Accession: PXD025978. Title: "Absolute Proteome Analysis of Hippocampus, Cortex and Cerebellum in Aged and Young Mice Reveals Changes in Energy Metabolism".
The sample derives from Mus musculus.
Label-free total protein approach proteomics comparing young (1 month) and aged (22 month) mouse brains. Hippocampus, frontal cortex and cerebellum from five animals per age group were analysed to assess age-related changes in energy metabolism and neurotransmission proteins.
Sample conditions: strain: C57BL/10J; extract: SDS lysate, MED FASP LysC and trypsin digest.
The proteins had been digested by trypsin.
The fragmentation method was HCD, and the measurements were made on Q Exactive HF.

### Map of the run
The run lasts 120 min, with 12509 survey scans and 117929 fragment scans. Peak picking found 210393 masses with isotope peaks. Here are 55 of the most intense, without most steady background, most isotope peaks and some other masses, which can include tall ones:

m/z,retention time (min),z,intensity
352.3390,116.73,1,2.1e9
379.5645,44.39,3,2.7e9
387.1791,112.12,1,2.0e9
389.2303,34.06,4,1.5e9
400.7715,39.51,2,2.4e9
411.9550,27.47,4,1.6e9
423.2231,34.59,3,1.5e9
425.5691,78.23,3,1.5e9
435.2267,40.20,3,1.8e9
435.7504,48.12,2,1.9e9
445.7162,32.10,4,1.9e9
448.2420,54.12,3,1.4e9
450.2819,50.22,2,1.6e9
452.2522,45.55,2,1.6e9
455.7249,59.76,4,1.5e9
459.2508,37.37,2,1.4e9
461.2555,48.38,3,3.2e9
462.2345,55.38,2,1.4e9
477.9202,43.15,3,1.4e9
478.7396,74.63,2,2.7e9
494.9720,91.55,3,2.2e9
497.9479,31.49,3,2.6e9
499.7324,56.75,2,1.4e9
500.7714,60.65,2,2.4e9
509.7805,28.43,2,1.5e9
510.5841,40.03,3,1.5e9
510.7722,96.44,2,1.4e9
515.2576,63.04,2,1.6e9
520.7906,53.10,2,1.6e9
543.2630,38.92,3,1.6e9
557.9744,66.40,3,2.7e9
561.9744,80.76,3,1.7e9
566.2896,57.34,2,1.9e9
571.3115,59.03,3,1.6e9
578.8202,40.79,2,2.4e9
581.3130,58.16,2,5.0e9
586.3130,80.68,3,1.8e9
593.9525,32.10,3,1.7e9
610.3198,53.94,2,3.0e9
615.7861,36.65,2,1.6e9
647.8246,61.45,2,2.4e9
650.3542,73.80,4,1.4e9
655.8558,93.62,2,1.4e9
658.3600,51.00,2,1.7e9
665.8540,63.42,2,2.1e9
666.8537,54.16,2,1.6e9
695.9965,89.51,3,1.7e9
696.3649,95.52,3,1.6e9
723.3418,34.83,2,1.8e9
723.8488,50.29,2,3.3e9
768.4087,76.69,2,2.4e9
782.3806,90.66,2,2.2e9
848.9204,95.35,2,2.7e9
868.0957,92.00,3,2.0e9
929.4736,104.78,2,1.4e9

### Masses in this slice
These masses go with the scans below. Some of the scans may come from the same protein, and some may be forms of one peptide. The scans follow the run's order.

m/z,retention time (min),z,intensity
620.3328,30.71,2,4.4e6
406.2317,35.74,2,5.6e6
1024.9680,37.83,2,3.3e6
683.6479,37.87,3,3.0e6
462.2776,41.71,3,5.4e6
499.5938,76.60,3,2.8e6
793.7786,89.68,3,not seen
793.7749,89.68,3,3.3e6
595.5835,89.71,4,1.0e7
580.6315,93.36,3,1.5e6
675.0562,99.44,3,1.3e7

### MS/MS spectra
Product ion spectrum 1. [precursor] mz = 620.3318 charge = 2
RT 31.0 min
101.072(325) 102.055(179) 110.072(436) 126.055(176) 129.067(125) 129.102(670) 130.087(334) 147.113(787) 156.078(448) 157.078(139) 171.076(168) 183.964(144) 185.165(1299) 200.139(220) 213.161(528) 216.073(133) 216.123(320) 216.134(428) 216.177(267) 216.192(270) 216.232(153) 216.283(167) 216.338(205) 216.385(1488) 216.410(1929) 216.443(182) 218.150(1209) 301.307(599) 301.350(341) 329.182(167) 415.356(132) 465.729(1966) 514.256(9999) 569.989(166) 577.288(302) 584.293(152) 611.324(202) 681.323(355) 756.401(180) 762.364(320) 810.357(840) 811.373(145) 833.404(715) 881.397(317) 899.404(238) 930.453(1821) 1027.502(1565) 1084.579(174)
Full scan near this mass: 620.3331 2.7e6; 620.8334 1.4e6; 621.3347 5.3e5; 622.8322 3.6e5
Assignments: y1 +K (147.113); y2 +A (218.150); y5 +TEE (577.288); y7 +GQ (762.364); y8 +A (833.404); y9 +P (930.453); y9^2 (465.729); y10 +P (1027.502); y10^2 (514.256); b2 +VI (213.161); y1-H2O (129.102); y1-NH3 (130.087); y2-H2O (200.139); y3-H2O (329.182); a2 (185.165); precursor-H2O^2 (611.324); int(AG) (129.067); Imm-Q (101.072); Imm-E (102.055)
Top candidate: VIPPAGQTEEAK
Posterior probability: 99%

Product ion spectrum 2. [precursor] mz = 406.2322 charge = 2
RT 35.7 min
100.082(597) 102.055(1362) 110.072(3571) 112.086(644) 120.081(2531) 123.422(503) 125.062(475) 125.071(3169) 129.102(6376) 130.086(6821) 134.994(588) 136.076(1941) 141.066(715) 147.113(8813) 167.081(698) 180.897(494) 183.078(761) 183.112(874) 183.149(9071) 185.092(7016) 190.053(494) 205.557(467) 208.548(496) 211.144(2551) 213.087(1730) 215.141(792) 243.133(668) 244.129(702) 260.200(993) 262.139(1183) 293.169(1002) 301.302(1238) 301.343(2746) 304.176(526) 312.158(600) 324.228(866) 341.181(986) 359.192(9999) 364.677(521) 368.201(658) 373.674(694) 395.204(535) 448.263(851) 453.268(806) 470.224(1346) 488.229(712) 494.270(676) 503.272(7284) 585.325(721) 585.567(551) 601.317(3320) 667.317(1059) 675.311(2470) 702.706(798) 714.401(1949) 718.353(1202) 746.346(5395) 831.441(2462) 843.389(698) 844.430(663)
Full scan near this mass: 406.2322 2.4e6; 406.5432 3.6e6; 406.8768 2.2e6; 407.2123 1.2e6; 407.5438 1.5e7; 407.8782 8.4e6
Assignments: y1 +K (147.113); y2 +D (262.139); y3 +P (359.192); y4 +E (488.229); y5 +L (601.317); y6 +I (714.401); b2 +PI (211.144); b3 +L (324.228); b4 +E (453.268); y1-H2O (129.102); y1-NH3 (130.086); y2-H2O (244.129); y3-H2O (341.181); y4-H2O (470.224); a2 (183.149); int(PD-CO) (185.092); int(PD) (213.087); int(LE-CO) (215.141); int(LE) (243.133); Imm-E (102.055)
Top candidate: PILEPDK
Posterior probability: 99%

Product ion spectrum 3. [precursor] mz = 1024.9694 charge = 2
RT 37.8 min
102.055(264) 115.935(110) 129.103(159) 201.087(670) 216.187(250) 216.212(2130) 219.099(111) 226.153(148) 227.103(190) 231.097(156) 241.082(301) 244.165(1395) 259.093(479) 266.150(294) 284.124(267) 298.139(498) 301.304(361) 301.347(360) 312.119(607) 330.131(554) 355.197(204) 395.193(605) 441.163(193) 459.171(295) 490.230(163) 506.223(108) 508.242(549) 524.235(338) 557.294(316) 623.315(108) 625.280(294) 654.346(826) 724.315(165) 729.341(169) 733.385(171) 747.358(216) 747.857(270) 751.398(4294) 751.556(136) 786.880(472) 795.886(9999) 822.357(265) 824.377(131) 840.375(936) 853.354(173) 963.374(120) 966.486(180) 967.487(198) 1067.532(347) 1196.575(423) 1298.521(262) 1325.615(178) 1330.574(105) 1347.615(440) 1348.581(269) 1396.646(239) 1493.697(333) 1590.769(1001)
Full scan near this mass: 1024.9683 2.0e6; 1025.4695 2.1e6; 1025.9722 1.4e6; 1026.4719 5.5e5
Assignments: y2 +PK (244.165); y5 +PSE (557.294); y6 +P (654.346); y7 +P (751.398); y9 +SQ (966.486); y10 +T (1067.532); y11 +E (1196.575); y12 +E (1325.615); y13 +A (1396.646); y14 +P (1493.697); y14^2 (747.358); y15 +P (1590.769); y15^2 (795.886); b2 +EE (259.093); b3 +A (330.131); b4 +E (459.171); b7 +PPA (724.315); b8 +E (853.354); b12 (1298.521); y1-H2O (129.103); y2-H2O (226.153); y3-H2O (355.197); y7-H2O (733.385); y15-H2O^2 (786.880); b2-H2O (241.082); b3-H2O (312.119); b4-H2O (441.163); a1 (102.055); a2 (231.097); int(EA) (201.087); int(EP) (227.103); int(PPA) (266.150); int(AEP) (298.139); int(AEPP) (395.193); int(PPPSE) (508.242); int(PPAEE) (524.235); int(PPAEET) (625.280); y14^2 iso1 (747.857); y9 iso1 (967.487)
Top candidate: EEAEPPAEETSQPPPSEPK
Posterior probability: 99%

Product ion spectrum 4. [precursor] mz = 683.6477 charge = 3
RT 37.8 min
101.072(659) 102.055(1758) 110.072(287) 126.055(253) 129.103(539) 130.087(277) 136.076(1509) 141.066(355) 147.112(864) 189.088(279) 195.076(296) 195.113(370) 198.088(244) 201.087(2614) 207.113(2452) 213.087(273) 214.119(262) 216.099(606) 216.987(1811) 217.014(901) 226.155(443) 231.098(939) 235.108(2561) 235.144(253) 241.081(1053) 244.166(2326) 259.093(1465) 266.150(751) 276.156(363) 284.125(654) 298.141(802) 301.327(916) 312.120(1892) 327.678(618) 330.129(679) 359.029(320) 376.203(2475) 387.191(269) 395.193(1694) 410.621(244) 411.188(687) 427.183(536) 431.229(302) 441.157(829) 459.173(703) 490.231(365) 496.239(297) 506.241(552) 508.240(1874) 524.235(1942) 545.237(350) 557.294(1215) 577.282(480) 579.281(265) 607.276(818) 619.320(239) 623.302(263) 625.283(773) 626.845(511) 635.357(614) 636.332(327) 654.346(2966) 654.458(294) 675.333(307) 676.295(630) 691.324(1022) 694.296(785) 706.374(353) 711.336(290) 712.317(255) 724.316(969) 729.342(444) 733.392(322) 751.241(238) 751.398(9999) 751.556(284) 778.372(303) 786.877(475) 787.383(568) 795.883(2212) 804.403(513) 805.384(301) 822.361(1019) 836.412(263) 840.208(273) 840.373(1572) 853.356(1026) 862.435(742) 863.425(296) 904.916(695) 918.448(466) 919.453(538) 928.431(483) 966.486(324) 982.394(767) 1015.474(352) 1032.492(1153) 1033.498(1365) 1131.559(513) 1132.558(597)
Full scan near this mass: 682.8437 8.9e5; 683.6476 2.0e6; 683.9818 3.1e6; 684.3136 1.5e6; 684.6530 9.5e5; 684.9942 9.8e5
Same neutral mass as scan 3, at another charge and at about the same time. Shared peaks include scan 3's b7, b8, y2, y5, y6, y7, y9 and y15^2.
Assignments: y1 +K (147.112); y2 +P (244.166); y5 +PSE (557.294); y6 +P (654.346); y6^2 (327.678); y7 +P (751.398); y7^2 (376.203); y9 +SQ (966.486); y15^2 (795.883); b2 +EE (259.093); b3 +A (330.129); b4 +E (459.173); b7 +PPA (724.316); b8 +E (853.356); b9 +E (982.394); y1-H2O (129.103); y1-NH3 (130.087); y2-H2O (226.155); y6-H2O (636.332); y7-H2O (733.392); y8-NH3 (862.435); y8-H2O^2 (431.229); y15-H2O^2 (786.877); b2-H2O (241.081); b3-H2O (312.120); b4-H2O (441.157); a1 (102.055); a2 (231.098); int(TS) (189.088); int(PP) (195.113); int(SQ-H2O) (198.088); int(EA) (201.087); int(SQ) (216.099); int(PPA) (266.150); int(AEP) (298.141); int(AEPP) (395.193); int(PPSE) (411.188); int(EAEP) (427.183); int(PPPSE) (508.240); int(PPAEE) (524.235); int(PPAEET) (625.283); Imm-Q (101.072); y15-H2O^2 iso1 (787.383)
Top candidate: EEAEPPAEETSQPPPSEPK
Posterior probability: 99%

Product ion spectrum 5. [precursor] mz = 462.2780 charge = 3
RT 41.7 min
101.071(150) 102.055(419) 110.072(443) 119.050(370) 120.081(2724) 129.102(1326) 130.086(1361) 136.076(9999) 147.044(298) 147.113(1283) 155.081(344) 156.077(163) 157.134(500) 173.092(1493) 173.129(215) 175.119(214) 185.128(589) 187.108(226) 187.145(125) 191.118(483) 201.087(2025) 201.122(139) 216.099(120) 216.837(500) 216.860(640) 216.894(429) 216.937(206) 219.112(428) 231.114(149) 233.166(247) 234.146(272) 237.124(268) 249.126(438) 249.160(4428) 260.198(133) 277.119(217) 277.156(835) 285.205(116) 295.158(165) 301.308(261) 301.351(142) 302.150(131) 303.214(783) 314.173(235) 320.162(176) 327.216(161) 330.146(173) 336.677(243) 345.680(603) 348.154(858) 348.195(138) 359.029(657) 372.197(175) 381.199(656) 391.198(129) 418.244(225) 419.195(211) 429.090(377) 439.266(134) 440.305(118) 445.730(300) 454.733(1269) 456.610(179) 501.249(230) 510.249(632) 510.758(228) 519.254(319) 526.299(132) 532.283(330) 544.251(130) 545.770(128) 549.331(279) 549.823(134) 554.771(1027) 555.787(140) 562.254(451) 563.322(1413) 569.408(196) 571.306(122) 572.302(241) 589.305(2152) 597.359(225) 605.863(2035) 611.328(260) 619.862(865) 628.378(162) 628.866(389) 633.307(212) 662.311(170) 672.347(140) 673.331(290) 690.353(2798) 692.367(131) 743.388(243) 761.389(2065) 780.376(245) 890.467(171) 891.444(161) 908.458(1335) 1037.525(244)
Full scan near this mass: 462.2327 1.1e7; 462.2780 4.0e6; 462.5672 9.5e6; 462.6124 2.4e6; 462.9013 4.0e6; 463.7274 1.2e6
Assignments: y1 +K (147.113); y2 +L (260.198); b3 +RAV (327.216); b4 +L (440.305); b11^2 (563.322); b12^2 +L (619.862); y1-H2O (129.102); y1-NH3 (130.086); b10-NH3^2 (526.299); precursor-NH3^3 (456.610); Imm-Q (101.071)
Top candidate: RAVLQAARMAGLK
Posterior probability: 90%
Looks chimeric with: YLAEFATGNDRK, 3+, precursor 462.23. Ions: b2 (277.156); y2 (303.214); b3 (348.195); y3 (418.244); y4 (532.283); y5 (589.305); y6 (690.353); y7 (761.389); y8 (908.458)

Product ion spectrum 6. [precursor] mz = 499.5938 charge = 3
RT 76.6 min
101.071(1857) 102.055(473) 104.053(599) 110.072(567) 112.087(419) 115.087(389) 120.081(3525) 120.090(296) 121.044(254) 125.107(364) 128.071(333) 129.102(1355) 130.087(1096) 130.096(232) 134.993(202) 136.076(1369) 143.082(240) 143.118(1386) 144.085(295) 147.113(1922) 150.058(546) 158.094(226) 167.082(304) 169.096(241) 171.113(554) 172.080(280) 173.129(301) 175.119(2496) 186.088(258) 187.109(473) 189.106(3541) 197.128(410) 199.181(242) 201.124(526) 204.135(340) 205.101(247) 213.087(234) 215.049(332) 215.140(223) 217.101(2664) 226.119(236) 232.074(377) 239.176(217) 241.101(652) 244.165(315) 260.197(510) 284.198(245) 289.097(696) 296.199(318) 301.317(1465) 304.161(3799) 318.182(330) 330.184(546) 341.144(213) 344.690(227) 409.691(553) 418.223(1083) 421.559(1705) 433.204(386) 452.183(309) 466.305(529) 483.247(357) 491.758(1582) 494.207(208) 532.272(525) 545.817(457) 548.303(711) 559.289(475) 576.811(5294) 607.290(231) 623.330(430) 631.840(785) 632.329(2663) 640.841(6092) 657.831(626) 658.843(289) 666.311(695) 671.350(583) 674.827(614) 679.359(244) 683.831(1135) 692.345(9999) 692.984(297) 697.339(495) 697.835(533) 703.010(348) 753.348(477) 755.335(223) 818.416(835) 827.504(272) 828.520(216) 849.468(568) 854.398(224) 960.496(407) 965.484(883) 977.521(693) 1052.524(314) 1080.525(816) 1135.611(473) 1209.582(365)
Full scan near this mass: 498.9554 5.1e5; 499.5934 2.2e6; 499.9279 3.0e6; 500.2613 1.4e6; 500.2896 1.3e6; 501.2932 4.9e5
Assignments: y1 +R (175.119); y2 +E (304.161); y3 +E (433.204); y4 +V (532.272); y5^2 +R (344.690); y6^2 +F (418.223); y7^2 +F (491.758); y8^2 +L (548.303); y9^2 +G (576.811); y10^2 +Q (640.841); y11^2 +C (692.345); b2 +LC (217.101); y1-NH3 (158.094); y5-NH3 (671.350); y6-NH3 (818.416); y10-H2O^2 (631.840); y10-NH3^2 (632.329); y11-NH3^2 (683.831); a2 (189.106); int(GL-CO) (143.118); int(GL) (171.113); int(QG) (186.088); int(CQ) (232.074); int(CQG) (289.097); int(GLF) (318.182); Imm-Q (101.071); Imm-E (102.055); Imm-R-NH3 (112.087); Imm-F (120.081)
Top candidate: LCQGLFFRVEER
Posterior probability: 99%

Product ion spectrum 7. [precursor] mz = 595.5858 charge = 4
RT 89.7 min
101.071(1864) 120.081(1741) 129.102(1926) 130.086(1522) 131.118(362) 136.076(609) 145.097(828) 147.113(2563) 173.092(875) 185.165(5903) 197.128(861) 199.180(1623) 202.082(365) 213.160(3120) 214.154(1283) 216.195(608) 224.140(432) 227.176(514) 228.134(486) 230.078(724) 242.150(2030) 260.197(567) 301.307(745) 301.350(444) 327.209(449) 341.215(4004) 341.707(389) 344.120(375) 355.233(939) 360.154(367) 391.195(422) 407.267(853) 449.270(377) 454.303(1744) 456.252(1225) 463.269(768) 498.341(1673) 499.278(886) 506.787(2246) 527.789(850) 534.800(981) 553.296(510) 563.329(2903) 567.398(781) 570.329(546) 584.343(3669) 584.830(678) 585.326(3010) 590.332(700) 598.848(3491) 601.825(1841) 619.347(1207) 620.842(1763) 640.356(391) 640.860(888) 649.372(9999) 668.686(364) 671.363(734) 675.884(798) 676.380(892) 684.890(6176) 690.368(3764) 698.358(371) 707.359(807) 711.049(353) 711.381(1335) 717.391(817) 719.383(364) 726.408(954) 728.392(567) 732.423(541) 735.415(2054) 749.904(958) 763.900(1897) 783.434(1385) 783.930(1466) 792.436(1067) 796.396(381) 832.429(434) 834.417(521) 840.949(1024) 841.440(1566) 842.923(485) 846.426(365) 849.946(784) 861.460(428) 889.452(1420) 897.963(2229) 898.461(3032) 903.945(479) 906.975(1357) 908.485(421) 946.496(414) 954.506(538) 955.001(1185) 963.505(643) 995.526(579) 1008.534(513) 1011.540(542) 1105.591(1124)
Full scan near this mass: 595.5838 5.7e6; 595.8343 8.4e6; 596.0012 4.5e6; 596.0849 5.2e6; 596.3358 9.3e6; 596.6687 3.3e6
Assignments: y1 +K (147.113); y7^2 (463.269); y8^2 +S (506.787); y9^2 +L (563.329); y10^2 +A (598.848); y11^2 +T (649.372); y12^2 +A (684.890); y13^2 +T (735.415); y14^2 +N (792.436); y15^2 +D (849.946); y16^2 +N (906.975); y17^2 +I (963.505); b2 +VL (213.160); b3 +Q (341.215); b4 +L (454.303); b9 (1011.540); y1-H2O (129.102); y1-NH3 (130.086); y10-NH3^2 (590.332); y11-NH3^2 (640.860); y12-H2O^2 (675.884); y12-NH3^2 (676.380); y13-H2O^2 (726.408); y14-H2O^2 (783.434); y14-NH3^2 (783.930); y15-H2O^2 (840.949); y15-NH3^2 (841.440); y16-H2O^2 (897.963); y16-NH3^2 (898.461); y17-H2O^2 (954.506); y17-NH3^2 (955.001); a2 (185.165); int(TA-CO) (145.097); int(TA) (173.092); int(LI-CO) (199.180); int(ND-CO) (202.082); int(LQ-CO) (214.154); int(LI) (227.176); int(IN) (228.134); int(ND) (230.078); int(LQ) (242.150); int(NDN) (344.120); int(LQL) (355.233); Imm-Q (101.071); Imm-F (120.081); Imm-Y (136.076)
Top candidate: VLQLINDNTATALSYGVFRRK
Posterior probability: 99%
Looks chimeric with: RGIEKPPFELPDFIK, 3+, precursor 596.00. Ions: y2 (260.197); y3 (407.267); b4 (456.252); y5 (619.347); y6 (732.423); y8 (1008.534); y9 (1105.591)

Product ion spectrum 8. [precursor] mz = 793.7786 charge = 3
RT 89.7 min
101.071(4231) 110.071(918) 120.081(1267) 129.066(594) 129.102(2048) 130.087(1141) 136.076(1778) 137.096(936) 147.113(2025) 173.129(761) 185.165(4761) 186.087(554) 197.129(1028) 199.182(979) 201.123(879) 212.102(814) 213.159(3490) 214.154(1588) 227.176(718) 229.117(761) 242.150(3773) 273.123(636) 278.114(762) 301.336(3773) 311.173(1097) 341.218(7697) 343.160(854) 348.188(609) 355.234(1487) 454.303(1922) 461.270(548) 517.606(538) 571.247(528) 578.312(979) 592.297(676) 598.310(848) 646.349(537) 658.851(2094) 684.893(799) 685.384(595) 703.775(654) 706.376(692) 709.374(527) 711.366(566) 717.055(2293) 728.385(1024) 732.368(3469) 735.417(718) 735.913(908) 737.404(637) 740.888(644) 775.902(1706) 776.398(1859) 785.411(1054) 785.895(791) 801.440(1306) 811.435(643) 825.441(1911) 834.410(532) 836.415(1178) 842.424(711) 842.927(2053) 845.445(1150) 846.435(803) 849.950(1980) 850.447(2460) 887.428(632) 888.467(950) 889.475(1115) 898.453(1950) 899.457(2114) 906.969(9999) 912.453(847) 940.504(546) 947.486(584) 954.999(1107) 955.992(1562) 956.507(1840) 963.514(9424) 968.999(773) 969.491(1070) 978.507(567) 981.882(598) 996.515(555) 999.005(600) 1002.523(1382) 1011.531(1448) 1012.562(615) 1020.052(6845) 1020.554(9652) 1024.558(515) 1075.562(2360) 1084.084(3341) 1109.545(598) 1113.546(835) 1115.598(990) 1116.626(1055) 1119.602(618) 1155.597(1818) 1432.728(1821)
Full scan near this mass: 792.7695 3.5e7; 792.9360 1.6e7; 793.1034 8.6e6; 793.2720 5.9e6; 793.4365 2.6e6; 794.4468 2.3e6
The same neutral mass as scan 7, in a different charge state and at about the same time. The peaks in common include that scan's b3, b4, y1, y12^2, y13^2, y15^2, y16^2 and y17^2.
Assignments: y1 +K (147.113); y8 (1012.562); y12^2 (684.893); y13^2 +T (735.417); y15^2 +DN (849.950); y16^2 +N (906.969); y17^2 +I (963.514); y18^2 +L (1020.052); y19^2 +Q (1084.084); b2 +VL (213.159); b3 +Q (341.218); b4 +L (454.303); y1-H2O (129.102); y1-NH3 (130.087); y16-NH3^2 (898.453); y17-NH3^2 (954.999); y19-NH3^2 (1075.562); a2 (185.165); int(IND) (343.160); int(LQL) (355.234); Imm-Q (101.071); Imm-F (120.081); Imm-Y (136.076); y13^2 iso1 (735.913); y15^2 iso1 (850.447); y18^2 iso1 (1020.554)
Top candidate: VLQLINDNTATALSYGVFRRK
Posterior probability: 90%

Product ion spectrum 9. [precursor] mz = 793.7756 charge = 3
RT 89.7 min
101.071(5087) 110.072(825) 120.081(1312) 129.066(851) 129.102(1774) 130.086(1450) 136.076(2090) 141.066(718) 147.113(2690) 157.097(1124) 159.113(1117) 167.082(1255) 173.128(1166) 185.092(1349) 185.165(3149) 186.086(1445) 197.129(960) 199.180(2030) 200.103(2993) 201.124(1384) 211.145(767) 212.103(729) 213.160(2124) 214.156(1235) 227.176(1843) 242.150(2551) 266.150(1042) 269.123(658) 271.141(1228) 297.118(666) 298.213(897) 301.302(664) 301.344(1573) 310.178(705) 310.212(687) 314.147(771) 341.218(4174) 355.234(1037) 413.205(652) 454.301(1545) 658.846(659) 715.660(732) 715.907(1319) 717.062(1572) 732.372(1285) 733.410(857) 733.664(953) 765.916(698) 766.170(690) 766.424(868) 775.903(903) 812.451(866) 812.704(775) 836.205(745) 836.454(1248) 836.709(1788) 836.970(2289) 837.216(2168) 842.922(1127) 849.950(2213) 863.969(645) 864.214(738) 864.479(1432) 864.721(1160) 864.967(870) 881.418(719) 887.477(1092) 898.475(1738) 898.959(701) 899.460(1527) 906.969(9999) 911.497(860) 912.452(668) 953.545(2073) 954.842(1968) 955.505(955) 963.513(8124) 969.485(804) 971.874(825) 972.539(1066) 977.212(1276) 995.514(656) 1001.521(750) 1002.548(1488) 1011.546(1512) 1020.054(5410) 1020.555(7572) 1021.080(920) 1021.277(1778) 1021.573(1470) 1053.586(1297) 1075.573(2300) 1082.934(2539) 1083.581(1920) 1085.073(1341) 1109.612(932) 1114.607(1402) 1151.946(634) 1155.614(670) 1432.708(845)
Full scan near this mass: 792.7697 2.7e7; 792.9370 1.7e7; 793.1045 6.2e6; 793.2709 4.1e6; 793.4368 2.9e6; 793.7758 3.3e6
The same precursor as scan 8 and at about the same time. Recurring here: scan 8's b2, b3, b4, y1, y15^2, y16^2, y17^2 and y18^2.
Assignments: y1 +K (147.113); y15^2 (849.950); y16^2 +N (906.969); y17^2 +I (963.513); y18^2 +L (1020.054); b2 +VL (213.160); b3 +Q (341.218); b4 +L (454.301); b9 (1011.546); y1-H2O (129.102); y1-NH3 (130.086); y19-NH3^2 (1075.573); a2 (185.165); int(LQL) (355.234); Imm-Q (101.071); Imm-F (120.081); Imm-Y (136.076); y18^2 iso1 (1020.555)
Top candidate: VLQLINDNTATALSYGVFRRK
Posterior probability: 90%

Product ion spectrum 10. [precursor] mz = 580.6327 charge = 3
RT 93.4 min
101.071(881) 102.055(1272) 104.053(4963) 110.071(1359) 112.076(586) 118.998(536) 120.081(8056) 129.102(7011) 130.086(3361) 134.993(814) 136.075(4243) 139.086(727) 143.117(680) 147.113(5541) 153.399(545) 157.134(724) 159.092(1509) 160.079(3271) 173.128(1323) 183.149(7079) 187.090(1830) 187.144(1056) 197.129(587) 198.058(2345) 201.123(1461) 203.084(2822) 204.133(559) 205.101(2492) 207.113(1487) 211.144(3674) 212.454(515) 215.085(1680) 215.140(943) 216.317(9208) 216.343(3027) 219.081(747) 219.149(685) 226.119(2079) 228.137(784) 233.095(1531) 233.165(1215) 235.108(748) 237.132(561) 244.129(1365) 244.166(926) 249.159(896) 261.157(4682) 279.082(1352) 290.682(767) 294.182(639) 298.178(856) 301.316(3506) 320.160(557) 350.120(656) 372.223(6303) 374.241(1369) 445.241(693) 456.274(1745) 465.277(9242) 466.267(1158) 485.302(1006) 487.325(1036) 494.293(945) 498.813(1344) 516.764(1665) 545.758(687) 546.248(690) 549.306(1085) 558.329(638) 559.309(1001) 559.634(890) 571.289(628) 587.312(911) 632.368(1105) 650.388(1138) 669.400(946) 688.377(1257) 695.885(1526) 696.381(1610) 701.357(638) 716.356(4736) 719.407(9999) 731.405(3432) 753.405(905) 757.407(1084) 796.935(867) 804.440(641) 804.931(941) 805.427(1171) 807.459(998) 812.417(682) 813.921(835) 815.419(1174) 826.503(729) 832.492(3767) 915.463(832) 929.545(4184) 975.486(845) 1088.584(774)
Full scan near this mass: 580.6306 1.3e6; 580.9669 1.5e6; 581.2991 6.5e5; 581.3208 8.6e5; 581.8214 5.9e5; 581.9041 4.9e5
Assignments: y1 +K (147.113); y2 +N (261.157); y3 +L (374.241); y4 +L (487.325); y4^2 (244.166); y5 +Y (650.388); y11^2 (695.885); y12^2 +A (731.405); y13^2 +M[Oxidation] (804.931); b2 +MM[Oxidation] (279.082); b3 +A (350.120); b9^2 (545.758); y1-H2O (129.102); y1-NH3 (130.086); y2-NH3 (244.129); b2-CH4SO (215.085); Imm-Q (101.071); Imm-E (102.055); Imm-M (104.053); Imm-Y (136.075); y11^2 iso1 (696.381); y13^2 iso1 (805.427)
Top candidate: MM[Oxidation]ALDREVQYLLNK
Posterior probability: 65%
Other contenders: M[Oxidation]MALDREVQYLLNK - 30%
Looks chimeric with: MTPLSFIPGAK, 2+, precursor 581.32. Ions: b2 (233.095); y4 (372.223); y7 (719.407); y8 (832.492); y9 (929.545)

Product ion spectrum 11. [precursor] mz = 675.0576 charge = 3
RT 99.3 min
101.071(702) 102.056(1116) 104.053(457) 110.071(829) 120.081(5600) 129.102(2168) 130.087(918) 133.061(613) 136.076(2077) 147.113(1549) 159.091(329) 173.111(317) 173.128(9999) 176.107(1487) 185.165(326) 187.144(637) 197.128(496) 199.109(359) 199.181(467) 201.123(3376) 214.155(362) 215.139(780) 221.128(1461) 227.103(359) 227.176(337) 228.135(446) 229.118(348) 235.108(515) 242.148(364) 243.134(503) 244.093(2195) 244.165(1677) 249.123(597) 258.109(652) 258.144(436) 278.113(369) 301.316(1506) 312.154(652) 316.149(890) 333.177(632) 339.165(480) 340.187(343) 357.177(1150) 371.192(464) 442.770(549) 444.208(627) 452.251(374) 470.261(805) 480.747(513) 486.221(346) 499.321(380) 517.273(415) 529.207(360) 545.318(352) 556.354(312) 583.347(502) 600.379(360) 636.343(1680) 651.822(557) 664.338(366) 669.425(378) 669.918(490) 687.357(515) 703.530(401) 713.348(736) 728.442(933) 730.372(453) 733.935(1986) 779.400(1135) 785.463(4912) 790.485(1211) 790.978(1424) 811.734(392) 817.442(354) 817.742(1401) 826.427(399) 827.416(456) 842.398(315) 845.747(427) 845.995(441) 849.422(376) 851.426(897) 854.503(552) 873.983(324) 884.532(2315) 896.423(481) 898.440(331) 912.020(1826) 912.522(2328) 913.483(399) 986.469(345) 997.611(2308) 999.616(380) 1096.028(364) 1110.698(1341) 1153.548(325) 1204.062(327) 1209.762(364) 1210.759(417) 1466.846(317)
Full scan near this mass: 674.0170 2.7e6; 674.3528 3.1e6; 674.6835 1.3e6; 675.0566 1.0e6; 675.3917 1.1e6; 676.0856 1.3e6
Assignments: y1 +K (147.113); y2 +P (244.165); y5 +TRV (600.379); y7 +GA (728.442); y8 +G (785.463); y9 +V (884.532); y9^2 (442.770); y10 +L (997.611); y11 +I (1110.698); y12 +V (1209.762); y13^2 +Q (669.425); y14 +E (1466.846); y14^2 (733.935); y15^2 +I (790.485); y16^2 +Q (854.503); y17^2 +D (912.020); b2 +SL (201.123); b3 +D (316.149); b4 +Q (444.208); y1-H2O (129.102); y1-NH3 (130.087); y5-NH3 (583.347); y16-NH3^2 (845.995); b8-NH3 (896.423); a2 (173.128); int(VP) (197.128); int(IL-CO) (199.181); int(QI-CO) (214.155); int(IE-CO) (215.139); int(IL) (227.176); int(QV) (228.135); int(LD) (229.118); int(QI) (242.148); int(IE) (243.134); int(DQ) (244.093); int(EQ) (258.109); int(LDQ) (357.177); int(QIE) (371.192); int(LDQI) (470.261); int(DQIE) (486.221); Imm-Q (101.071); Imm-E (102.056); y17^2 iso1 (912.522); y12 iso1 (1210.759)
Top candidate: SLDQIEQVILVGGATRVPK
Posterior probability: 99%

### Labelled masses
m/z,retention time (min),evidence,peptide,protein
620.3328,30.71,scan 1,VIPPAGQTEEAK,Hyou1
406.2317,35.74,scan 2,PILEPDK,Hyou1
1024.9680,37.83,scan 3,EEAEPPAEETSQPPPSEPK,Hyou1
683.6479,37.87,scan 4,EEAEPPAEETSQPPPSEPK,Hyou1
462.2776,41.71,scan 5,RAVLQAARMAGLK,Hyou1
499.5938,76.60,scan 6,LCQGLFFRVEER,Hyou1
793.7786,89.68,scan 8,VLQLINDNTATALSYGVFRRK,Hyou1
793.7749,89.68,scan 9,VLQLINDNTATALSYGVFRRK,Hyou1
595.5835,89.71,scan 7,VLQLINDNTATALSYGVFRRK,Hyou1
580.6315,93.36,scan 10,MM[Oxidation]ALDREVQYLLNK (site uncertain),Hyou1
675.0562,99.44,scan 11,SLDQIEQVILVGGATRVPK,Hyou1

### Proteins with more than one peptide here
- Scans 1, 2, 3, 4, 5, 6, 7, 8, 9, 10 and 11: 8 peptides of Hypoxia up-regulated protein 1 (Hyou1, Q9JKR6). These scans cover residues 186-219, 373-391, 624-642, 804-815, 895-908 and 941-959 of its 999 residues.